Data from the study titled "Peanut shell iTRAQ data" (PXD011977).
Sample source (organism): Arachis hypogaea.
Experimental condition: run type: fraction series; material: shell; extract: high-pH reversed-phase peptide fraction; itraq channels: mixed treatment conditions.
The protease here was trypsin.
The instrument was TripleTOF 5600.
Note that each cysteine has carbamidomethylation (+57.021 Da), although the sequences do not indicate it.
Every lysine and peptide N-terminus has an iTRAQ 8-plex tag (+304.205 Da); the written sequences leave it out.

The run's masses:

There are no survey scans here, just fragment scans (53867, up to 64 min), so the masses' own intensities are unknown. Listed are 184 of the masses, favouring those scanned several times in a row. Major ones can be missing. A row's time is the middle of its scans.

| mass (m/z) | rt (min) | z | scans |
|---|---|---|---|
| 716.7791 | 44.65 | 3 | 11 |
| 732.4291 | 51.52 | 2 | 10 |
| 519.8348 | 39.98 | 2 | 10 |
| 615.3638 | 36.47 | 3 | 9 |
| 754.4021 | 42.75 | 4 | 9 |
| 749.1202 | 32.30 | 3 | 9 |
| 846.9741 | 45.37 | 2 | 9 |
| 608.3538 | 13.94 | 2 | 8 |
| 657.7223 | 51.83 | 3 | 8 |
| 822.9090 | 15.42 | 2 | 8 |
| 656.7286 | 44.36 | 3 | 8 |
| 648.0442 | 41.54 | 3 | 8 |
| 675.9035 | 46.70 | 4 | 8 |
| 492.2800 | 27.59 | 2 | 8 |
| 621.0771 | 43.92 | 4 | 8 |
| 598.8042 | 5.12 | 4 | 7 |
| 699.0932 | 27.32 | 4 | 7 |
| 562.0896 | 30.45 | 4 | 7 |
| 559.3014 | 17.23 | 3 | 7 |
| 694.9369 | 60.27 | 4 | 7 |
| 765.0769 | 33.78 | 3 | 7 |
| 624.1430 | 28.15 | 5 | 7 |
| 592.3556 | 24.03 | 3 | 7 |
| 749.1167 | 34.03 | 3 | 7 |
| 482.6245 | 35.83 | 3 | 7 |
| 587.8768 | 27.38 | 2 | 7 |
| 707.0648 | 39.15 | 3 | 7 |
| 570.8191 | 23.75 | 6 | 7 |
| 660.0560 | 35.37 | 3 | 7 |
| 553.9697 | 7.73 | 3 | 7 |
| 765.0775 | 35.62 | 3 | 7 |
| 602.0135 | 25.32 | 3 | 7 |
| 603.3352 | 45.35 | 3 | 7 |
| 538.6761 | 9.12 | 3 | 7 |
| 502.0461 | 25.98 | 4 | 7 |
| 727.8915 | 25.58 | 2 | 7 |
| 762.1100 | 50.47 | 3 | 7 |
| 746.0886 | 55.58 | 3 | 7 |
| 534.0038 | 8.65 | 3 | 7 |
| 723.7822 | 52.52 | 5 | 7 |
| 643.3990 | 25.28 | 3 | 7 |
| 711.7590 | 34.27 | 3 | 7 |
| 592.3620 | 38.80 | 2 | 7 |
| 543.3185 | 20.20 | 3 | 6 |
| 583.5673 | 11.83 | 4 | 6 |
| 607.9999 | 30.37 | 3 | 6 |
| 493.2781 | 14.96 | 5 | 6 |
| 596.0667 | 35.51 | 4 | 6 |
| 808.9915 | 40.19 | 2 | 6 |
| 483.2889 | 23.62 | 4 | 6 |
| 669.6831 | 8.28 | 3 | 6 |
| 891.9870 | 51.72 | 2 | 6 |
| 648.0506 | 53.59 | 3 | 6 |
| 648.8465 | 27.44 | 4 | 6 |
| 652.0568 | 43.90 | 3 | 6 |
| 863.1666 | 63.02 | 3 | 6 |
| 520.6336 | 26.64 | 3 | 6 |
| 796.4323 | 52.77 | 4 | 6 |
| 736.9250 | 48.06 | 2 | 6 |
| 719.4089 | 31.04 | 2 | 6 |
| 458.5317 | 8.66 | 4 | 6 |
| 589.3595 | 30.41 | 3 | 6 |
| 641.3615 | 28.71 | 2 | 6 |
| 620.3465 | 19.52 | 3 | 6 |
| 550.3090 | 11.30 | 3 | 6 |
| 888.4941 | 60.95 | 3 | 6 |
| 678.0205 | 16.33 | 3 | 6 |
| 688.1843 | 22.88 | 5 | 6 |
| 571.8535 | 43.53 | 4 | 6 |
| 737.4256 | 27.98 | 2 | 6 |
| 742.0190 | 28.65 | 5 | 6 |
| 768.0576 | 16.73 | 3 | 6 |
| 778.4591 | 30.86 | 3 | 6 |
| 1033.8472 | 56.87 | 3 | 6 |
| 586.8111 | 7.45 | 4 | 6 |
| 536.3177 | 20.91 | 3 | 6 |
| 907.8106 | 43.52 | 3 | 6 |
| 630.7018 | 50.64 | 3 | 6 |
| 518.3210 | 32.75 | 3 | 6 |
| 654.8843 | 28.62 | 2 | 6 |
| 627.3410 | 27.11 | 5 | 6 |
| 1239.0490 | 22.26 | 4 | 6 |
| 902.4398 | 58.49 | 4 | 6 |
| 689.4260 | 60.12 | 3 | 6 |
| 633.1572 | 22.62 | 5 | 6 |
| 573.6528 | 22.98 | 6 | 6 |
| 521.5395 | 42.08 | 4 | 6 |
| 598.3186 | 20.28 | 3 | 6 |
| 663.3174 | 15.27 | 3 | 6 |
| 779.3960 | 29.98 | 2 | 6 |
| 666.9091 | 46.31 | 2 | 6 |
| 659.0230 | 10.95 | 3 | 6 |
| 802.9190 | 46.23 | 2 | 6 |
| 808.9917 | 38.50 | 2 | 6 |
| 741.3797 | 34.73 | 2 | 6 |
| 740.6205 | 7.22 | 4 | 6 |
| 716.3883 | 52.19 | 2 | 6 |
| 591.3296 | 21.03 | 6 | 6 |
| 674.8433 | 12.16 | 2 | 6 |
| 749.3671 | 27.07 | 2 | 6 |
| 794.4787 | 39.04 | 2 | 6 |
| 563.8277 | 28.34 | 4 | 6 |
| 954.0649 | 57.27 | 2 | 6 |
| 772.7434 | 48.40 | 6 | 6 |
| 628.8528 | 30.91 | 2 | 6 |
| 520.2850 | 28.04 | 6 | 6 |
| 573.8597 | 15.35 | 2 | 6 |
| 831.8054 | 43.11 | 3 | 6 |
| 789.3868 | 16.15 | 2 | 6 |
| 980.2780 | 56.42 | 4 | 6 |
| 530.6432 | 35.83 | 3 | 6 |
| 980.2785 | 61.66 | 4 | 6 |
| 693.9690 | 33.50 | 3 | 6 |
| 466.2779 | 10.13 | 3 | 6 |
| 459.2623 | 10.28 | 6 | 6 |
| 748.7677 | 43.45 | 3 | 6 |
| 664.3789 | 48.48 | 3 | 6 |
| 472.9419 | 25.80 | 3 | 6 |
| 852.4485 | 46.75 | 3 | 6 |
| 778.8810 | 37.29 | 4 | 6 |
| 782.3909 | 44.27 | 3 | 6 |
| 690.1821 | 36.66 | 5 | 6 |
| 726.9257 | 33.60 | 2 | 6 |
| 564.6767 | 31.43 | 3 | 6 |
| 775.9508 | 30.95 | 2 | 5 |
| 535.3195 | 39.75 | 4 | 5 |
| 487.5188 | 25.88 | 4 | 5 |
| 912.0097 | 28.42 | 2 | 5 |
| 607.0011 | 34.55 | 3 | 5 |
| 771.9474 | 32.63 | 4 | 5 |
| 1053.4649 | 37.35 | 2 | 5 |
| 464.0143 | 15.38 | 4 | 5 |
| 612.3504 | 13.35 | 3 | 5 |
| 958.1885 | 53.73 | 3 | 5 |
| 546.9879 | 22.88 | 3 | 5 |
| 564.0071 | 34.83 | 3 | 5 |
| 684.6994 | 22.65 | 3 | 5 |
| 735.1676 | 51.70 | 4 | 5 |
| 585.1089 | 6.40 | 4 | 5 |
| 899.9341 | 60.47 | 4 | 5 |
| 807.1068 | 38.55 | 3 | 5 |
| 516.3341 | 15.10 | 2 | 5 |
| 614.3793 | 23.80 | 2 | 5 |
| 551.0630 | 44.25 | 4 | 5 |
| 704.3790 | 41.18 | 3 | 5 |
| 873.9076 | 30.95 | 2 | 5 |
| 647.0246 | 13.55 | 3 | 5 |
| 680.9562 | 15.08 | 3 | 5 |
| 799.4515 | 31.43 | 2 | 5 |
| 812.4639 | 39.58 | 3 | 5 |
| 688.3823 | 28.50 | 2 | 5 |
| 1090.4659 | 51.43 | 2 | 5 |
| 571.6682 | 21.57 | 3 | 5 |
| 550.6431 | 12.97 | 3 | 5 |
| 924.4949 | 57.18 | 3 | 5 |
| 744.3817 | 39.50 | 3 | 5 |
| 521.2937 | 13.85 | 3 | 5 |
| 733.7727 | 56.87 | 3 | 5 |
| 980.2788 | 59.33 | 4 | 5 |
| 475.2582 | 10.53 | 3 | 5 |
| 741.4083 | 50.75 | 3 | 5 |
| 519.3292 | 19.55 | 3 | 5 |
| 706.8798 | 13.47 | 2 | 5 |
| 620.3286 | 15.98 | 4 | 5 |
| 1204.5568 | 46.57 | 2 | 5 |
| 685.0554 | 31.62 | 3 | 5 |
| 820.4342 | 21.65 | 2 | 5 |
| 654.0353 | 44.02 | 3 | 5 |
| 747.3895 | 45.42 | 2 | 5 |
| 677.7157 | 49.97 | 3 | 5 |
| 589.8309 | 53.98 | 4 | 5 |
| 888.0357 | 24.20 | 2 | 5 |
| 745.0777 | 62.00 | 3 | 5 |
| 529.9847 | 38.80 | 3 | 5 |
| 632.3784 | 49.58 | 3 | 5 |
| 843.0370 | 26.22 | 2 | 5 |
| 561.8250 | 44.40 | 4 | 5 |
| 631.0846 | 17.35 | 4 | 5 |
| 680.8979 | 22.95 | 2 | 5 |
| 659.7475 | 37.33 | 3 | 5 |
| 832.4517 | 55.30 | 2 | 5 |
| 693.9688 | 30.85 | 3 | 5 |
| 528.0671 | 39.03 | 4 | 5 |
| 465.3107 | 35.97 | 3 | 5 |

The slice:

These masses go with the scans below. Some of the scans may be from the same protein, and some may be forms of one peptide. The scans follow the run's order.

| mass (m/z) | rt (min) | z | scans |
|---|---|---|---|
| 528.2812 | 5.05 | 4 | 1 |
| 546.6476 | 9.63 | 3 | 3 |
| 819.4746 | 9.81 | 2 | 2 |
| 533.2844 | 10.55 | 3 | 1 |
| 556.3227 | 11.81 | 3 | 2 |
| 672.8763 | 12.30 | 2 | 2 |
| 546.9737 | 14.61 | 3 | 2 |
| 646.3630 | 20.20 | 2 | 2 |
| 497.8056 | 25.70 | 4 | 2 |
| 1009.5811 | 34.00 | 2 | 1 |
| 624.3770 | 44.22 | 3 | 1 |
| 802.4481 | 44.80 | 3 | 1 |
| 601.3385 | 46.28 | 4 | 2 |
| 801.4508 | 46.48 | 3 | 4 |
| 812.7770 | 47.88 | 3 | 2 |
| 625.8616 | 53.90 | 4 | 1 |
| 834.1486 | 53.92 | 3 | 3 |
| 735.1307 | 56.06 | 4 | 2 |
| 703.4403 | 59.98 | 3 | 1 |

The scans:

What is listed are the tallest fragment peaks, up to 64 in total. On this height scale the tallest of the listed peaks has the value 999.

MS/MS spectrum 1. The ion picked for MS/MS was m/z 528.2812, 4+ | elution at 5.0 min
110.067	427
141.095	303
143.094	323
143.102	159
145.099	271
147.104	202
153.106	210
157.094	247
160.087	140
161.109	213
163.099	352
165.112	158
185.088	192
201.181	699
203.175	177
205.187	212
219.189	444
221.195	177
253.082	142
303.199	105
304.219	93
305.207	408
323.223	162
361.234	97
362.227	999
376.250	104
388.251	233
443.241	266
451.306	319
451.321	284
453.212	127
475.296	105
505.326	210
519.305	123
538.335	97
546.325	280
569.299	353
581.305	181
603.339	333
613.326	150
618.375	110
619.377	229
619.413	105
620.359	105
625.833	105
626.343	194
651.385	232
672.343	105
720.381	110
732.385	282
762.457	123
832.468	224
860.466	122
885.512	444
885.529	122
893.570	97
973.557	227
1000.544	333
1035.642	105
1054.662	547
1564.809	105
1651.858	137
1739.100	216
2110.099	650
Peptide matches:
  GPSGEQIHDYRDK	99%
Ion assignments: {"y1": 451.321, "b3": 546.325, "y6^2": 569.299, "b4": 603.339, "y7^2": 625.833, "b5": 732.385, "y4": 885.512, "y5": 1000.544, "y10": 1564.809, "y11": 1651.858}

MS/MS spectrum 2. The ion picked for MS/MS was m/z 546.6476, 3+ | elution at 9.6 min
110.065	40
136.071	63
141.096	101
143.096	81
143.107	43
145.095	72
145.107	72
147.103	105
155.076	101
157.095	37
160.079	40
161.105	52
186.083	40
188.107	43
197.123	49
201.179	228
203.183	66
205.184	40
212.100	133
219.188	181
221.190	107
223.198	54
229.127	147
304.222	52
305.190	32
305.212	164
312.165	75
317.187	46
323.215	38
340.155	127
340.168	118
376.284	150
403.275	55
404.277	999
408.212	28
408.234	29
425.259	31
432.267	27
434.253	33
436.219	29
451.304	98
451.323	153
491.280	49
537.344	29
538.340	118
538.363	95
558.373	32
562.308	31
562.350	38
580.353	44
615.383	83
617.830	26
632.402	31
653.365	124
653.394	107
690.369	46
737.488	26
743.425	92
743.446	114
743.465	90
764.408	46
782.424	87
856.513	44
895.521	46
Peptide matches:
  VPGGQLEDSK	99%
Ion assignments: {"int PGG": 212.100, "intact tag": 305.212, "a1": 376.284, "b1": 404.277, "y1": 451.323, "y2": 538.340, "b4": 615.383, "y9^2": 617.830, "y3": 653.365, "b5": 743.425, "y4-H2O": 764.408, "y4": 782.424, "b6": 856.513, "y5": 895.521}

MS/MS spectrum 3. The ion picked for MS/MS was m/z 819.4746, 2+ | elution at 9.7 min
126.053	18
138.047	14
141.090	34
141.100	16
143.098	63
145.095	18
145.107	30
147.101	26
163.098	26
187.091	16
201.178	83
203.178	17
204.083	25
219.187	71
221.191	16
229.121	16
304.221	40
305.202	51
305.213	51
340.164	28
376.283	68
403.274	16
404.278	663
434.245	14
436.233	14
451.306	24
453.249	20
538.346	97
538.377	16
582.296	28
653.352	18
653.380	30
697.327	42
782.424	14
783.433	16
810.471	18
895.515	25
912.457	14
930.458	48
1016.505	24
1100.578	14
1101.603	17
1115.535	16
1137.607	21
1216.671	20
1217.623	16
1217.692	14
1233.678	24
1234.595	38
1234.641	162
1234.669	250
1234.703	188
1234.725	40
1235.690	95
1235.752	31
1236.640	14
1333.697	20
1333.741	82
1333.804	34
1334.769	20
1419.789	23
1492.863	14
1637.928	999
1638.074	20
Same neutral mass as scan 2, at another charge and at about the same time. Shared peaks include that scan's b1, y2, y3, y4 and y5.
Peptide matches:
  VPGGQLEDSK	99%
Ion assignments: {"intact tag": 305.213, "int PGGQ": 340.164, "a1": 376.283, "b1": 404.278, "int PGGQL": 453.249, "y2": 538.346, "y3": 653.380, "y4": 782.424, "prec-H2O^2": 810.471, "y5": 895.515, "b8": 1100.578, "y8": 1137.607, "y9-H2O": 1216.671, "y9-NH3": 1217.623, "y9": 1234.669, "prec": 1637.928}

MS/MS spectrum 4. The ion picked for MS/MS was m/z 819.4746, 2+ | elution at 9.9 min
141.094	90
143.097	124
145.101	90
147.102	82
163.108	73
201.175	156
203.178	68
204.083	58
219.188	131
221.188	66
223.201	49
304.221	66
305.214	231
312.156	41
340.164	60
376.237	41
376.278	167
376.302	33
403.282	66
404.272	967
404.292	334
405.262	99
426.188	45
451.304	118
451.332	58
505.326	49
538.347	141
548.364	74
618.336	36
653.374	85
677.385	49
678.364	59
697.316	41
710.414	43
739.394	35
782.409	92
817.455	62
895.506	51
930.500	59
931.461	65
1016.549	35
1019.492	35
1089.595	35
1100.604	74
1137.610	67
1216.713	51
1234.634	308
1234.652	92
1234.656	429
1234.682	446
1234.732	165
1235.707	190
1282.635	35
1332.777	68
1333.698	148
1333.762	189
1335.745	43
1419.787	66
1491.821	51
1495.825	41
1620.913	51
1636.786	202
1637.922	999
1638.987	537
The same precursor as scan 3 and at about the same time. The peaks in common include scan 3's y2, y3, y4, y5, y8 and y9.
Peptide matches:
  VPGGQLEDSK	90%
Ion assignments: {"intact tag": 305.214, "y2": 538.347, "y3": 653.374, "y4": 782.409, "y5": 895.506, "b8": 1100.604, "y8": 1137.610, "y9": 1234.656, "prec": 1637.922}

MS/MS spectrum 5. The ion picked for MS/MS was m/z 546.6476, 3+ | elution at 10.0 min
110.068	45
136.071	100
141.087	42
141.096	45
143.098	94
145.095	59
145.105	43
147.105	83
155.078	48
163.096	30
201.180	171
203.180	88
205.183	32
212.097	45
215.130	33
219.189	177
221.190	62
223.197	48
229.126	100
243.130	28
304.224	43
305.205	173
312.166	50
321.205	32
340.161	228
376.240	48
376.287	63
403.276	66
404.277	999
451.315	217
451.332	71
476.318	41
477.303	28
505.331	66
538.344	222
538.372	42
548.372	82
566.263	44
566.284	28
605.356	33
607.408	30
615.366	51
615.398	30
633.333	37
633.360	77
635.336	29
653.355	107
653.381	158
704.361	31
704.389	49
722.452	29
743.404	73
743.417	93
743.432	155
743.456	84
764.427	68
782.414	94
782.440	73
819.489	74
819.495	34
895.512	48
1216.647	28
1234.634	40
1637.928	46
Same precursor as scan 2 and at about the same time. The peaks in common include that scan's b1, b5, y1, y2, y4 and y5.
Peptide matches:
  VPGGQLEDSK	99%
Ion assignments: {"int PGGQ": 340.161, "a1": 376.287, "b1": 404.277, "y1": 451.315, "y2": 538.344, "b4": 615.366, "y3": 653.381, "b5": 743.432, "y4": 782.414, "y5": 895.512, "y9-H2O": 1216.647, "y9": 1234.634, "prec": 1637.928}

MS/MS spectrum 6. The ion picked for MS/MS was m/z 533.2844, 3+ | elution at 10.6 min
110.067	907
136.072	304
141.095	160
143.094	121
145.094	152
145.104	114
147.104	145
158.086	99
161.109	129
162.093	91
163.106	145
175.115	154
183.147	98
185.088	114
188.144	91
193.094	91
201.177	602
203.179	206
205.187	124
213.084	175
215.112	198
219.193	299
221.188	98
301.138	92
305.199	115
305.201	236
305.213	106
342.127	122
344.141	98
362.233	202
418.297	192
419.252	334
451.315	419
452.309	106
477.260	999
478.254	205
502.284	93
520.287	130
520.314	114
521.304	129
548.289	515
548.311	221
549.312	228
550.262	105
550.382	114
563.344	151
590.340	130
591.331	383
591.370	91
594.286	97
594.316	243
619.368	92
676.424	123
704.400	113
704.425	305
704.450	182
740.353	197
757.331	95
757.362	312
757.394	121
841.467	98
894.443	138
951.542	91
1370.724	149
Peptide matches:
  NTALHYAAGYGR	90%
Ion assignments: {"y1": 175.115, "y2-NH3": 215.112, "intact tag": 305.213, "b1": 419.252, "b2-H2O": 502.284, "a3": 563.344, "b3": 591.331, "y6": 594.286, "a4": 676.424, "b4": 704.425, "y7": 757.362, "b5": 841.467}

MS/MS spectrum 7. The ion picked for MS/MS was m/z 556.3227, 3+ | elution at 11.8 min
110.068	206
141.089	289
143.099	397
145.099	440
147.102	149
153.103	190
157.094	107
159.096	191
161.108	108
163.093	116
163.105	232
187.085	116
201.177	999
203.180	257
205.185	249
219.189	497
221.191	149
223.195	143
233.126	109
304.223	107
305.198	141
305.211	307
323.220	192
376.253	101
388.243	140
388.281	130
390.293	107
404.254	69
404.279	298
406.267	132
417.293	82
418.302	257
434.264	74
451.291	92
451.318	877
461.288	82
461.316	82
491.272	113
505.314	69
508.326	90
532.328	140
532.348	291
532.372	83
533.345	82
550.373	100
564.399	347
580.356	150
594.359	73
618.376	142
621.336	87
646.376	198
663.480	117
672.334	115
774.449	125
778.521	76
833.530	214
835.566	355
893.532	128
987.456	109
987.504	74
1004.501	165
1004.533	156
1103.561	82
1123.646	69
Peptide matches:
  LNNQN(+0.98)DVLK	95%
Ion assignments: {"b1": 418.302, "y1": 451.318, "b2": 532.348, "y2": 564.399, "a3": 618.376, "b3": 646.376, "y3": 663.480, "b4": 774.449, "y5": 893.532, "b6-NH3": 987.456, "b6": 1004.501, "b7": 1103.561}

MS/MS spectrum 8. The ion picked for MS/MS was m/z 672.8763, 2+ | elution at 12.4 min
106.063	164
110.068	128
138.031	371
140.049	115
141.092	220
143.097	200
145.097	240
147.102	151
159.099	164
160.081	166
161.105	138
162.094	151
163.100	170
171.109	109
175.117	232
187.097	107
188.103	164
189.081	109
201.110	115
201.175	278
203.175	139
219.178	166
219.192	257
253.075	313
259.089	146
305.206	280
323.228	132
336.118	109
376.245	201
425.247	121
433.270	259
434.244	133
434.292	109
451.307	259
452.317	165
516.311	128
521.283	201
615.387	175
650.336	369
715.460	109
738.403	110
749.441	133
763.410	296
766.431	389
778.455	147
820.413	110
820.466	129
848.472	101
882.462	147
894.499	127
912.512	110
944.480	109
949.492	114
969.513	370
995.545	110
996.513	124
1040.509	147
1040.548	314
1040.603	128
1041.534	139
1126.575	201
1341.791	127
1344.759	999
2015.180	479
Peptide matches:
  AGPPSDDILR	55%
Ion assignments: {"y1": 175.117, "b1": 376.245, "b2": 433.270, "y4": 516.311, "b7": 944.480, "y9": 969.513}

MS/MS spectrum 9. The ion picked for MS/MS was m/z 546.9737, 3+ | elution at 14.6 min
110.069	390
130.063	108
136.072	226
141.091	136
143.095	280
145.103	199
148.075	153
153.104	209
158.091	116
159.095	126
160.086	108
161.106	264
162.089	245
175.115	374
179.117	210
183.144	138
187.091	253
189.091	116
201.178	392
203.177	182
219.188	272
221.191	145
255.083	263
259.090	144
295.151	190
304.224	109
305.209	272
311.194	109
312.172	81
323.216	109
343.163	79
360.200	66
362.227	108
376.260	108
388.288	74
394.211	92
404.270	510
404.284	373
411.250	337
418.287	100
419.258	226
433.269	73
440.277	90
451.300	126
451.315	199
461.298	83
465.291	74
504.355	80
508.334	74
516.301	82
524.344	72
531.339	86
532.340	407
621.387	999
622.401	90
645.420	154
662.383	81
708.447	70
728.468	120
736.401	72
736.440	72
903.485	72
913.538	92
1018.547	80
Peptide matches:
  VQLEEDPIVHR	99%
Ion assignments: {"Imm-H": 110.069, "y1-NH3": 158.091, "y2-NH3": 295.151, "y5^2": 311.194, "y2": 312.172, "y6-NH3^2": 360.200, "b1": 404.284, "y3": 411.250, "b2": 532.340, "y5": 621.387, "b3": 645.420, "y6": 736.401, "b6": 1018.547}

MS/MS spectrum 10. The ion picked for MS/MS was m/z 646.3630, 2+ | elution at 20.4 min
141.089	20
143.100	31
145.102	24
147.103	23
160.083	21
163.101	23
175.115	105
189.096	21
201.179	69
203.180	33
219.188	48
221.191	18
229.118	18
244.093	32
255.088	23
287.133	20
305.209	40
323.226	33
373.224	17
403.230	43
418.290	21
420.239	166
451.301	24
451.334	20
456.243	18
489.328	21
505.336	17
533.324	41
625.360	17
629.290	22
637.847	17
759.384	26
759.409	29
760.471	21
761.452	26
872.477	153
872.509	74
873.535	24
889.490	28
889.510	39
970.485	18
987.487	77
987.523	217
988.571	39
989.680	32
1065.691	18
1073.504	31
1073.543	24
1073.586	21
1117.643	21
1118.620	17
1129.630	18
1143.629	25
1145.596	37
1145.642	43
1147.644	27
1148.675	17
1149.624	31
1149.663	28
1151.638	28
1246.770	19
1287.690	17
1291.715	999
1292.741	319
Peptide matches:
  DLLNEVER	95%
Ion assignments: {"y2-NH3": 287.133, "y3": 403.230, "b1": 420.239, "a2": 505.336, "b2": 533.324, "y5-NH3": 629.290, "prec-NH3^2": 637.847, "y6": 759.409, "y7": 872.477, "b5": 889.490, "b6": 988.571, "prec": 1291.715}

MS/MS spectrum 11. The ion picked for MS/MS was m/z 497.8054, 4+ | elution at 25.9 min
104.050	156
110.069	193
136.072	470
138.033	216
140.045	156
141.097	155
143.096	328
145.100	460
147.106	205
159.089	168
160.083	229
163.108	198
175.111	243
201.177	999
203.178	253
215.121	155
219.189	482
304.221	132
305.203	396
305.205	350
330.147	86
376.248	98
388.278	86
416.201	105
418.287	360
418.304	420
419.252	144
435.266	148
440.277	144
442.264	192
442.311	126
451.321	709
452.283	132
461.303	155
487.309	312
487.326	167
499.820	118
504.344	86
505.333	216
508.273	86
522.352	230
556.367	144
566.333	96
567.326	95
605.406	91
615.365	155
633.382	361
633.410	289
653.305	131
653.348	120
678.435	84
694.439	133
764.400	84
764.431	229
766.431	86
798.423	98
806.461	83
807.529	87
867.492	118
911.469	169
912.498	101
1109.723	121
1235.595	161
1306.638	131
Peptide matches:
  LSQMILDKK	90%
Ion assignments: {"b1": 418.304, "y2^2": 442.311, "y1": 451.321, "b2-H2O": 487.326, "y3^2": 499.820, "b2": 505.333, "y4^2": 556.367, "b3-H2O": 615.365, "b3": 633.382, "y6^2": 678.435, "b4": 764.431}

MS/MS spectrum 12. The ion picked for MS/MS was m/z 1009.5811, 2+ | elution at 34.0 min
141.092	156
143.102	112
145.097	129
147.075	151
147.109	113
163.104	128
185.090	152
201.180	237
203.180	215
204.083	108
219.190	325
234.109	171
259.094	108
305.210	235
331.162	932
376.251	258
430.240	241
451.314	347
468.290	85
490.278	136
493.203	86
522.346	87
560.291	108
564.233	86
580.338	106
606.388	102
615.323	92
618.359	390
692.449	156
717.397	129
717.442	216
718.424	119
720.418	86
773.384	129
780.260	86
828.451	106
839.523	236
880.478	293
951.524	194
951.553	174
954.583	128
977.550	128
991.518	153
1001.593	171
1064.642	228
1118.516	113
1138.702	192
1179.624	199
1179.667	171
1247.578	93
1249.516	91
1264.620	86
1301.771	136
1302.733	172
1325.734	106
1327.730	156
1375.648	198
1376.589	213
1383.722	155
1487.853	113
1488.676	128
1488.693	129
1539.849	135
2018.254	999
Peptide matches:
  ANQVYAIDFGLAK	99%
Ion assignments: {"intact tag": 305.210, "b1": 376.251, "y1": 451.314, "y2": 522.346, "b3": 618.359, "y4": 692.449, "y5": 839.523, "b5": 880.478, "b6": 951.524, "b8": 1179.624, "b10": 1383.722}

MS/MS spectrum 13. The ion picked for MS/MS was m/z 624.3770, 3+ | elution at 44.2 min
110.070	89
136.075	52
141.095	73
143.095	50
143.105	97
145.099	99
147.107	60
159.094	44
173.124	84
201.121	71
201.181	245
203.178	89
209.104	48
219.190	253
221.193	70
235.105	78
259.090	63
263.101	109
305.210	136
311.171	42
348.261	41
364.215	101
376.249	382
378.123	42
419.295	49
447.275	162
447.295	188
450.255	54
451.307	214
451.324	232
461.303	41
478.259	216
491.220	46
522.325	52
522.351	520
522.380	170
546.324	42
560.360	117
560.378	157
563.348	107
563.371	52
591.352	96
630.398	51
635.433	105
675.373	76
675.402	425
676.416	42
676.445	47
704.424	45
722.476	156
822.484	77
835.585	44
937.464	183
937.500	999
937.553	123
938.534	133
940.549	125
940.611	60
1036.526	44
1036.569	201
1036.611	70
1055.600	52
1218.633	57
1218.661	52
Peptide matches:
  AALDFDVLSIAK	99%
Ion assignments: {"a1": 348.261, "b1": 376.249, "a2": 419.295, "b2": 447.295, "y1": 451.324, "int LDFD": 491.220, "y2": 522.351, "b3": 560.378, "y3": 635.433, "b4": 675.402, "y4": 722.476, "b5": 822.484, "b6": 937.500, "b7": 1036.569, "b9-H2O": 1218.661}

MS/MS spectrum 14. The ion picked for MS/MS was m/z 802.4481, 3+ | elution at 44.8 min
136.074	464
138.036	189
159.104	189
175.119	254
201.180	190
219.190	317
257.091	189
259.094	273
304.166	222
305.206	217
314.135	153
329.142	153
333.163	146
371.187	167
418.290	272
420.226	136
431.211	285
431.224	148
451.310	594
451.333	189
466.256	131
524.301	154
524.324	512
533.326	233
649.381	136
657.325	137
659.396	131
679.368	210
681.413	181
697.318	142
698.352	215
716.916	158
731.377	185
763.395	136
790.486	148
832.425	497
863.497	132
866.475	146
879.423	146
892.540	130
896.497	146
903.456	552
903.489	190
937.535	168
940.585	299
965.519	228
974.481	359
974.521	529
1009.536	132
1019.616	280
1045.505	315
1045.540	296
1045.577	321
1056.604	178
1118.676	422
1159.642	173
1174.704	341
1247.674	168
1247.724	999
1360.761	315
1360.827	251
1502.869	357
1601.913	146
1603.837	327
Peptide matches:
  RFPTLQAELAAATNEALER	99%
Ion assignments: {"y1": 175.119, "y2": 304.166, "b6^2": 524.324, "y6": 731.377, "y7": 832.425, "y8": 903.456, "y9": 974.481, "y10": 1045.540, "b7": 1118.676, "b8": 1247.724, "b9": 1360.827, "b11": 1502.869}

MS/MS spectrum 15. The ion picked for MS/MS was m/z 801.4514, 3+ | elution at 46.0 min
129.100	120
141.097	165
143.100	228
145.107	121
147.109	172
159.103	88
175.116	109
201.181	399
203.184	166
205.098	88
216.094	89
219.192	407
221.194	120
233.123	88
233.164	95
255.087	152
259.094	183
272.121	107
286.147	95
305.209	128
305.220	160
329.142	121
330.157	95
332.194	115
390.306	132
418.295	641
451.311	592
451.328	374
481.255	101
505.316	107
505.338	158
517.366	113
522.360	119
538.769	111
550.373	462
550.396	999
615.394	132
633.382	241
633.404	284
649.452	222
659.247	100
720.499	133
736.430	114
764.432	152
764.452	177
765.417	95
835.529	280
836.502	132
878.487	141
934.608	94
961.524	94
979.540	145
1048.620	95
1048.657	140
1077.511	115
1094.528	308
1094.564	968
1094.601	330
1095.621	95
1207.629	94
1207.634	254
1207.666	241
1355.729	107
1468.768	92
Peptide matches:
  LSQMNTDLFGGVDAVVK	99%
Ion assignments: {"a1": 390.306, "b1": 418.295, "y1": 451.311, "b2": 505.338, "y2": 550.396, "b3": 633.382, "y3": 649.452, "y4": 720.499, "a4": 736.430, "b4": 764.432, "y5": 835.529, "b5": 878.487, "b6-H2O": 961.524, "y8": 1048.620, "b7-NH3": 1077.511, "b7": 1094.528, "b8": 1207.629, "b11": 1468.768}

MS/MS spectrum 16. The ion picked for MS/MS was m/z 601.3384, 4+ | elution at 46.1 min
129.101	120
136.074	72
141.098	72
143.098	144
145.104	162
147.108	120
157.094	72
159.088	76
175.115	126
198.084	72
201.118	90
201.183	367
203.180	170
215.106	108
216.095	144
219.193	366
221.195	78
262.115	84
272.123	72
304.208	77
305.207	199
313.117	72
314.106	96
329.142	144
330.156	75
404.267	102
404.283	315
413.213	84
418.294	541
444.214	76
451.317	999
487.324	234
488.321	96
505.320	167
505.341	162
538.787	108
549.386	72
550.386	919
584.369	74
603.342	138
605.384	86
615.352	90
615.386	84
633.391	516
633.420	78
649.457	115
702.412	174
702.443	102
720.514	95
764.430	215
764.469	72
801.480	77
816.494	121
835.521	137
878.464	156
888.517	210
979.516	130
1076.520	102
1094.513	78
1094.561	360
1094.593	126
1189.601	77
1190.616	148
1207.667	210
The same neutral mass as scan 15, at another charge and at about the same time. Shared peaks include that scan's b1, b3, b4, y1, y2, y3 and y5.
Peptide matches:
  LSQMNTDLFGGVDAVVK	99%
Ion assignments: {"int GVD": 272.123, "b1": 418.294, "y1": 451.317, "b2-H2O": 487.324, "b2": 505.320, "y2": 550.386, "a3": 605.384, "b3-H2O": 615.386, "b3": 633.391, "y3": 649.457, "b4": 764.430, "y5": 835.521, "b5": 878.464, "b6": 979.516, "b7-H2O": 1076.520, "b7": 1094.561, "b8-H2O": 1189.601, "b8-NH3": 1190.616}

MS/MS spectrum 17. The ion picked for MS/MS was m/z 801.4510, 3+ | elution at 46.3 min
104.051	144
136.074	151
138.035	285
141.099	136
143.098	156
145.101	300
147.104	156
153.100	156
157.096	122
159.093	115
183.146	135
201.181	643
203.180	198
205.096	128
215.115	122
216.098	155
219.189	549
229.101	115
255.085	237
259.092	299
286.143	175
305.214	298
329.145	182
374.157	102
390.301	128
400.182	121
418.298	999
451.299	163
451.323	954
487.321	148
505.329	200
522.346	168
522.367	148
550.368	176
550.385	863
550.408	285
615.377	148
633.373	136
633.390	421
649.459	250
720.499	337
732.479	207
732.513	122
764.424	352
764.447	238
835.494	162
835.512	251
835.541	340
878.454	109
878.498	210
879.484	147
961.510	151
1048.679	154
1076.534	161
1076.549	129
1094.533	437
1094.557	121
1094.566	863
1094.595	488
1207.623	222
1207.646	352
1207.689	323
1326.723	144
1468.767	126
Same precursor as scan 15 and at about the same time. Shared peaks include scan 15's b4, b8, b11, y1, y2, y3, y4 and y5.
Peptide matches:
  LSQMNTDLFGGVDAVVK	99%
Ion assignments: {"Imm-M": 104.051, "intact tag": 305.214, "int GGVD": 329.145, "a1": 390.301, "b1": 418.298, "y1": 451.323, "b2-H2O": 487.321, "b2": 505.329, "y2": 550.385, "b3-H2O": 615.377, "b3": 633.390, "y3": 649.459, "y4": 720.499, "b4": 764.424, "y5": 835.512, "b5": 878.454, "b6-H2O": 961.510, "b7-H2O": 1076.534, "b7": 1094.557, "b8": 1207.623, "b11": 1468.767}

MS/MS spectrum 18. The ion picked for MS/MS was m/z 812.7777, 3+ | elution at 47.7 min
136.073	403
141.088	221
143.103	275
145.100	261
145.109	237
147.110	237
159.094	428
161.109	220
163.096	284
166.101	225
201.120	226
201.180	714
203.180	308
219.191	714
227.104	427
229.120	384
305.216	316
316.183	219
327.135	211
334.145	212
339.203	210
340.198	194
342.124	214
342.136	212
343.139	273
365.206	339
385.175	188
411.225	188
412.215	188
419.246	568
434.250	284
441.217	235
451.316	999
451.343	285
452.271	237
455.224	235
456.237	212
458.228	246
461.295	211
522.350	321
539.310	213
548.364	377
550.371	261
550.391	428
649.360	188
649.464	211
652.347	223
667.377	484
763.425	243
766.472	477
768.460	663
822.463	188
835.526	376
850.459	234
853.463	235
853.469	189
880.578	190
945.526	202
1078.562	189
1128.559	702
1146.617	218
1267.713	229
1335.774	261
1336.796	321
Peptide matches:
  FSQMNTDLFGGVDAVVK	75%
Ion assignments: {"intact tag": 305.216, "y1": 451.316, "b2": 539.310, "y2": 550.391, "b3-H2O": 649.360, "y3": 649.464, "b3": 667.377, "y5": 835.526, "b7": 1128.559}

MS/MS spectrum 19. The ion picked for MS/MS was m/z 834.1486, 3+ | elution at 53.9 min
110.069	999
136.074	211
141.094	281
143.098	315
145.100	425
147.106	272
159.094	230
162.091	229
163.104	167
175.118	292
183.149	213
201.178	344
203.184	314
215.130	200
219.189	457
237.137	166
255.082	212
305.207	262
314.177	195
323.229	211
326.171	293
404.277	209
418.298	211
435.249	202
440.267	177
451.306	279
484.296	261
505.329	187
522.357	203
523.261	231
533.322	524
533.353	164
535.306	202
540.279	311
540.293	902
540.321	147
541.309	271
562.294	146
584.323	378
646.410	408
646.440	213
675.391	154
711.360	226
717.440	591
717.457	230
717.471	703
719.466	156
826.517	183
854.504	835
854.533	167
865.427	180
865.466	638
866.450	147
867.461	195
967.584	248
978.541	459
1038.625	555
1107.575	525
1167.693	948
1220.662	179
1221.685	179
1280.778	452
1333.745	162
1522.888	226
Peptide matches:
  VEIAHIAELIELPIDHVER	99%
Ion assignments: {"Imm-H": 110.069, "y1": 175.118, "int PID": 326.171, "b1": 404.277, "b6^2": 484.296, "a2": 505.329, "y4-NH3": 523.261, "b2": 533.322, "y4": 540.293, "int PIDHV": 562.294, "b3": 646.410, "b4": 717.440, "b5": 854.504, "y7": 865.466, "b6": 967.584, "y8": 978.541, "b7": 1038.625, "y9": 1107.575, "y10": 1220.662, "y11": 1333.745, "b11": 1522.888}

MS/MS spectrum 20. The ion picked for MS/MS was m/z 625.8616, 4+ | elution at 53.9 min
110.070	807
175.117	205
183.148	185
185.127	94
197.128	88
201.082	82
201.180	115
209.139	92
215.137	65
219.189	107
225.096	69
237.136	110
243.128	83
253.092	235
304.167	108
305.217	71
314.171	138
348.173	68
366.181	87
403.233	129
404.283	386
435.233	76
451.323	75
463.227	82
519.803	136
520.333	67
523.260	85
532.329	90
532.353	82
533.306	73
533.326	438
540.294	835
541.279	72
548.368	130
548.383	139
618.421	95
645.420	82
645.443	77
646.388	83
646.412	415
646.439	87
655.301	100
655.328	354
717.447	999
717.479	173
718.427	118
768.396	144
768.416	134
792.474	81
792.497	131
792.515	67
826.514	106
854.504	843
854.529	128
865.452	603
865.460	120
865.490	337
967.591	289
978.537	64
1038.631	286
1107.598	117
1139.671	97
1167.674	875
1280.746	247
The same neutral mass as scan 19, in a different charge state and at about the same time. The peaks in common include scan 19's b5, b6, b7, y1, y4, y7, y8 and y9.
Peptide matches:
  VEIAHIAELIELPIDHVER	99%
Ion assignments: {"Imm-H": 110.070, "y1": 175.117, "int HV-CO": 209.139, "int HV": 237.136, "int DH": 253.092, "y2": 304.167, "intact tag": 305.217, "int EIA": 314.171, "int IDH": 366.181, "y3": 403.233, "b1": 404.283, "y4-NH3": 523.260, "b2": 533.326, "y4": 540.294, "a3": 618.421, "b3": 646.412, "y5": 655.328, "b4": 717.447, "y6": 768.396, "a5": 826.514, "b5": 854.504, "y7": 865.452, "b6": 967.591, "y8": 978.537, "b7": 1038.631, "y9": 1107.598, "a8": 1139.671, "b8": 1167.674, "b9": 1280.746}

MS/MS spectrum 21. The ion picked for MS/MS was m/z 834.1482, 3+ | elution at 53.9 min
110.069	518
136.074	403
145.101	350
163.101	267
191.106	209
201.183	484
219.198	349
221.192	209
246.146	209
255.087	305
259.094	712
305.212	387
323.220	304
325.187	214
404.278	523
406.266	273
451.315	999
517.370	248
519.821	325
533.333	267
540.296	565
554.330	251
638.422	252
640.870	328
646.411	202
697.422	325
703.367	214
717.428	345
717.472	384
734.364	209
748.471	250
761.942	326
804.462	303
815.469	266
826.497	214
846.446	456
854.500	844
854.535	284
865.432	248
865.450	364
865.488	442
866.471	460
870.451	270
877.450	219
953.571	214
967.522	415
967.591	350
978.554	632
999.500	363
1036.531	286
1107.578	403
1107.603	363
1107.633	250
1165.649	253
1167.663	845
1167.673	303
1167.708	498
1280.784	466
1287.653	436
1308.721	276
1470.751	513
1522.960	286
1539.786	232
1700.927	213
The same precursor as scan 19 and at about the same time. The peaks in common include that scan's b2, b3, b5, b6, y4, y7, y8 and y9.
Peptide matches:
  VEIAHIAELIELPIDHVER	99%
Ion assignments: {"Imm-H": 110.069, "intact tag": 305.212, "b1": 404.278, "b7^2": 519.821, "b2": 533.333, "y4": 540.296, "b9^2": 640.870, "b3": 646.411, "b10^2": 697.422, "b11^2": 761.942, "b5": 854.500, "y7": 865.450, "b6": 967.591, "y8": 978.554, "y9": 1107.578, "b8": 1167.663}

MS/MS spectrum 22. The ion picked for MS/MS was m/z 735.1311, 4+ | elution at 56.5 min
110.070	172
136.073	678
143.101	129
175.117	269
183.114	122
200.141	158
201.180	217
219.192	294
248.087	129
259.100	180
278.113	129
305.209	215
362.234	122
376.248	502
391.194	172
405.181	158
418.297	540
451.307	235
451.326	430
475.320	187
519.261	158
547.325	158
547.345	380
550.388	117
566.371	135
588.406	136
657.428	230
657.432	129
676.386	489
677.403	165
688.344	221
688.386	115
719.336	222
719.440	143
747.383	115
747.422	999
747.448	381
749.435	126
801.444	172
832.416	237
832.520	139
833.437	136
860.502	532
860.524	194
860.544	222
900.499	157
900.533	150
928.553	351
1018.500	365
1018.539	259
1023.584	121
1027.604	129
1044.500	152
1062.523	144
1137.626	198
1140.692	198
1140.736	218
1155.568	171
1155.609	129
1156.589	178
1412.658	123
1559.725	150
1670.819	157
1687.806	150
Peptide matches:
  LEEALYNIQFEQHWLEAQTDR	99%
Ion assignments: {"Imm-H": 110.070, "Imm-Y": 136.073, "y1": 175.117, "int YN": 278.113, "y3": 391.194, "int QFE": 405.181, "b1": 418.297, "y4": 519.261, "b2": 547.345, "b3": 676.386, "y6": 719.336, "b4": 747.422, "y7": 832.416, "b5": 860.502, "y8": 1018.500, "b6": 1023.584, "b7": 1137.626, "y9": 1155.568, "y11": 1412.658, "y12": 1559.725, "y13": 1687.806}

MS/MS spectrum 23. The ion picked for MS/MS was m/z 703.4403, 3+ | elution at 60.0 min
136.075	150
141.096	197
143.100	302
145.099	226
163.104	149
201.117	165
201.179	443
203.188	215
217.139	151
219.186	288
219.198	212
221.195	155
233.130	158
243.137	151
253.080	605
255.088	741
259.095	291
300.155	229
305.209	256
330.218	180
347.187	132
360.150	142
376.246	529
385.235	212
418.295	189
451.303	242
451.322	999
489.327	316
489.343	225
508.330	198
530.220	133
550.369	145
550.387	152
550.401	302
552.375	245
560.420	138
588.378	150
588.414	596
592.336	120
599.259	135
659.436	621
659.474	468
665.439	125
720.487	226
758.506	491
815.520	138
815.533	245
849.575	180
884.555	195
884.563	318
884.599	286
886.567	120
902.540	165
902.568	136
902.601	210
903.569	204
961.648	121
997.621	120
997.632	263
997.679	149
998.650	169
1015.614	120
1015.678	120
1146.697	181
Peptide matches:
  ALVAVGSLMLEGLVK	99%
Ion assignments: {"int LEG": 300.155, "b1": 376.246, "y1": 451.322, "b2": 489.327, "y2": 550.387, "b3": 588.414, "b4": 659.436, "y4": 720.487, "b5": 758.506, "b6": 815.533, "b7-H2O": 884.555, "b7": 902.568, "b8-H2O": 997.632, "b9": 1146.697}

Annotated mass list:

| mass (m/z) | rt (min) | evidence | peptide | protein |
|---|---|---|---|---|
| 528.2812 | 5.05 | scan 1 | GPSGEQIHDYRDK | GOLD domain-containing protein (A0A444YFW0) |
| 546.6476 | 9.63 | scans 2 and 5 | VPGGQLEDSK | T-complex protein 1 subunit gamma (A0A444YY87) |
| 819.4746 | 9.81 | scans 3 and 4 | VPGGQLEDSK | T-complex protein 1 subunit gamma (A0A444YY87) |
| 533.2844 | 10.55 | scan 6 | NTALHYAAGYGR | Ankyrin repeat domain-containing protein 2B (A0A6B9V2M1) |
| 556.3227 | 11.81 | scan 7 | LNNQN(+0.98)DVLK | Ankyrin repeat domain-containing protein 2B (A0A6B9V2M1) |
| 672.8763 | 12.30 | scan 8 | AGPPSDDILR (uncertain) | Coatomer subunit alpha (A0A445BY27), if the peptide is right |
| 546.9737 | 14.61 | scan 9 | VQLEEDPIVHR | PCI domain-containing protein (A0A445B200) |
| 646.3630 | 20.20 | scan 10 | DLLNEVER | T-complex protein 1 subunit gamma (A0A444YY87) |
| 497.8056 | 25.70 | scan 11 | LSQMILDKK | PCI domain-containing protein (A0A445B200) |
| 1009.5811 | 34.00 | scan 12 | ANQVYAIDFGLAK | non-specific serine/threonine protein kinase (A0A445EP82) |
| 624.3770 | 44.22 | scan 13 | AALDFDVLSIAK | Phospholipase A-2-activating protein (A0A445A8S8) |
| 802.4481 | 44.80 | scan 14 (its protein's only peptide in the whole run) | RFPTLQAELAAATNEALER | Dynamin-related protein 1E (A0A444XEG6) (rests on one peptide) |
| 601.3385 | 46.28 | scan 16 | LSQMNTDLFGGVDAVVK | a variant or close relative of Coatomer subunit alpha (A0A445BY27) |
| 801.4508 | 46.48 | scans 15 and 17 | LSQMNTDLFGGVDAVVK | a variant or close relative of Coatomer subunit alpha (A0A445BY27) |
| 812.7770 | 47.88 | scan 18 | FSQMNTDLFGGVDAVVK (uncertain) | Coatomer subunit alpha (A0A445BY27), if the peptide is right |
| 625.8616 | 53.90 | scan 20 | VEIAHIAELIELPIDHVER | PCI domain-containing protein (A0A445B200) |
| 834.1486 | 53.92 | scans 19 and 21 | VEIAHIAELIELPIDHVER | PCI domain-containing protein (A0A445B200) |
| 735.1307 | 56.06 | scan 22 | LEEALYNIQFEQHWLEAQTDR | GOLD domain-containing protein (A0A444YFW0) |
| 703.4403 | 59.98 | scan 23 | ALVAVGSLMLEGLVK | Phospholipase A-2-activating protein (A0A445A8S8) |

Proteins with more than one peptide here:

- Scans 1 and 22: 2 peptides of GOLD domain-containing protein (Ahy_A07g031016, A0A444YFW0). These scans cover residues 73-85 and 145-165 of its 212 residues.
- Scans 2, 3, 4, 5 and 10: 2 peptides of T-complex protein 1 subunit gamma (Ahy_B05g074222, A0A444YY87). These scans cover residues 203-212 and 382-389 of its 557 residues.
- Scans 6 and 7: 2 peptides of Ankyrin repeat domain-containing protein 2B (DS421_19g635340, A0A6B9V2M1). These scans cover residues 323-334 and 364-372 of its 380 residues.
- Scans 9, 11, 19, 20 and 21: 3 peptides of PCI domain-containing protein (Ahy_A10g047213, A0A445B200). These scans cover residues 310-320, 344-362 and 364-372 of its 422 residues.
- Scans 13 and 23: 2 peptides of Phospholipase A-2-activating protein (Ahy_B03g068150, A0A445A8S8). These scans cover residues 795-809 and 811-822 of its 846 residues.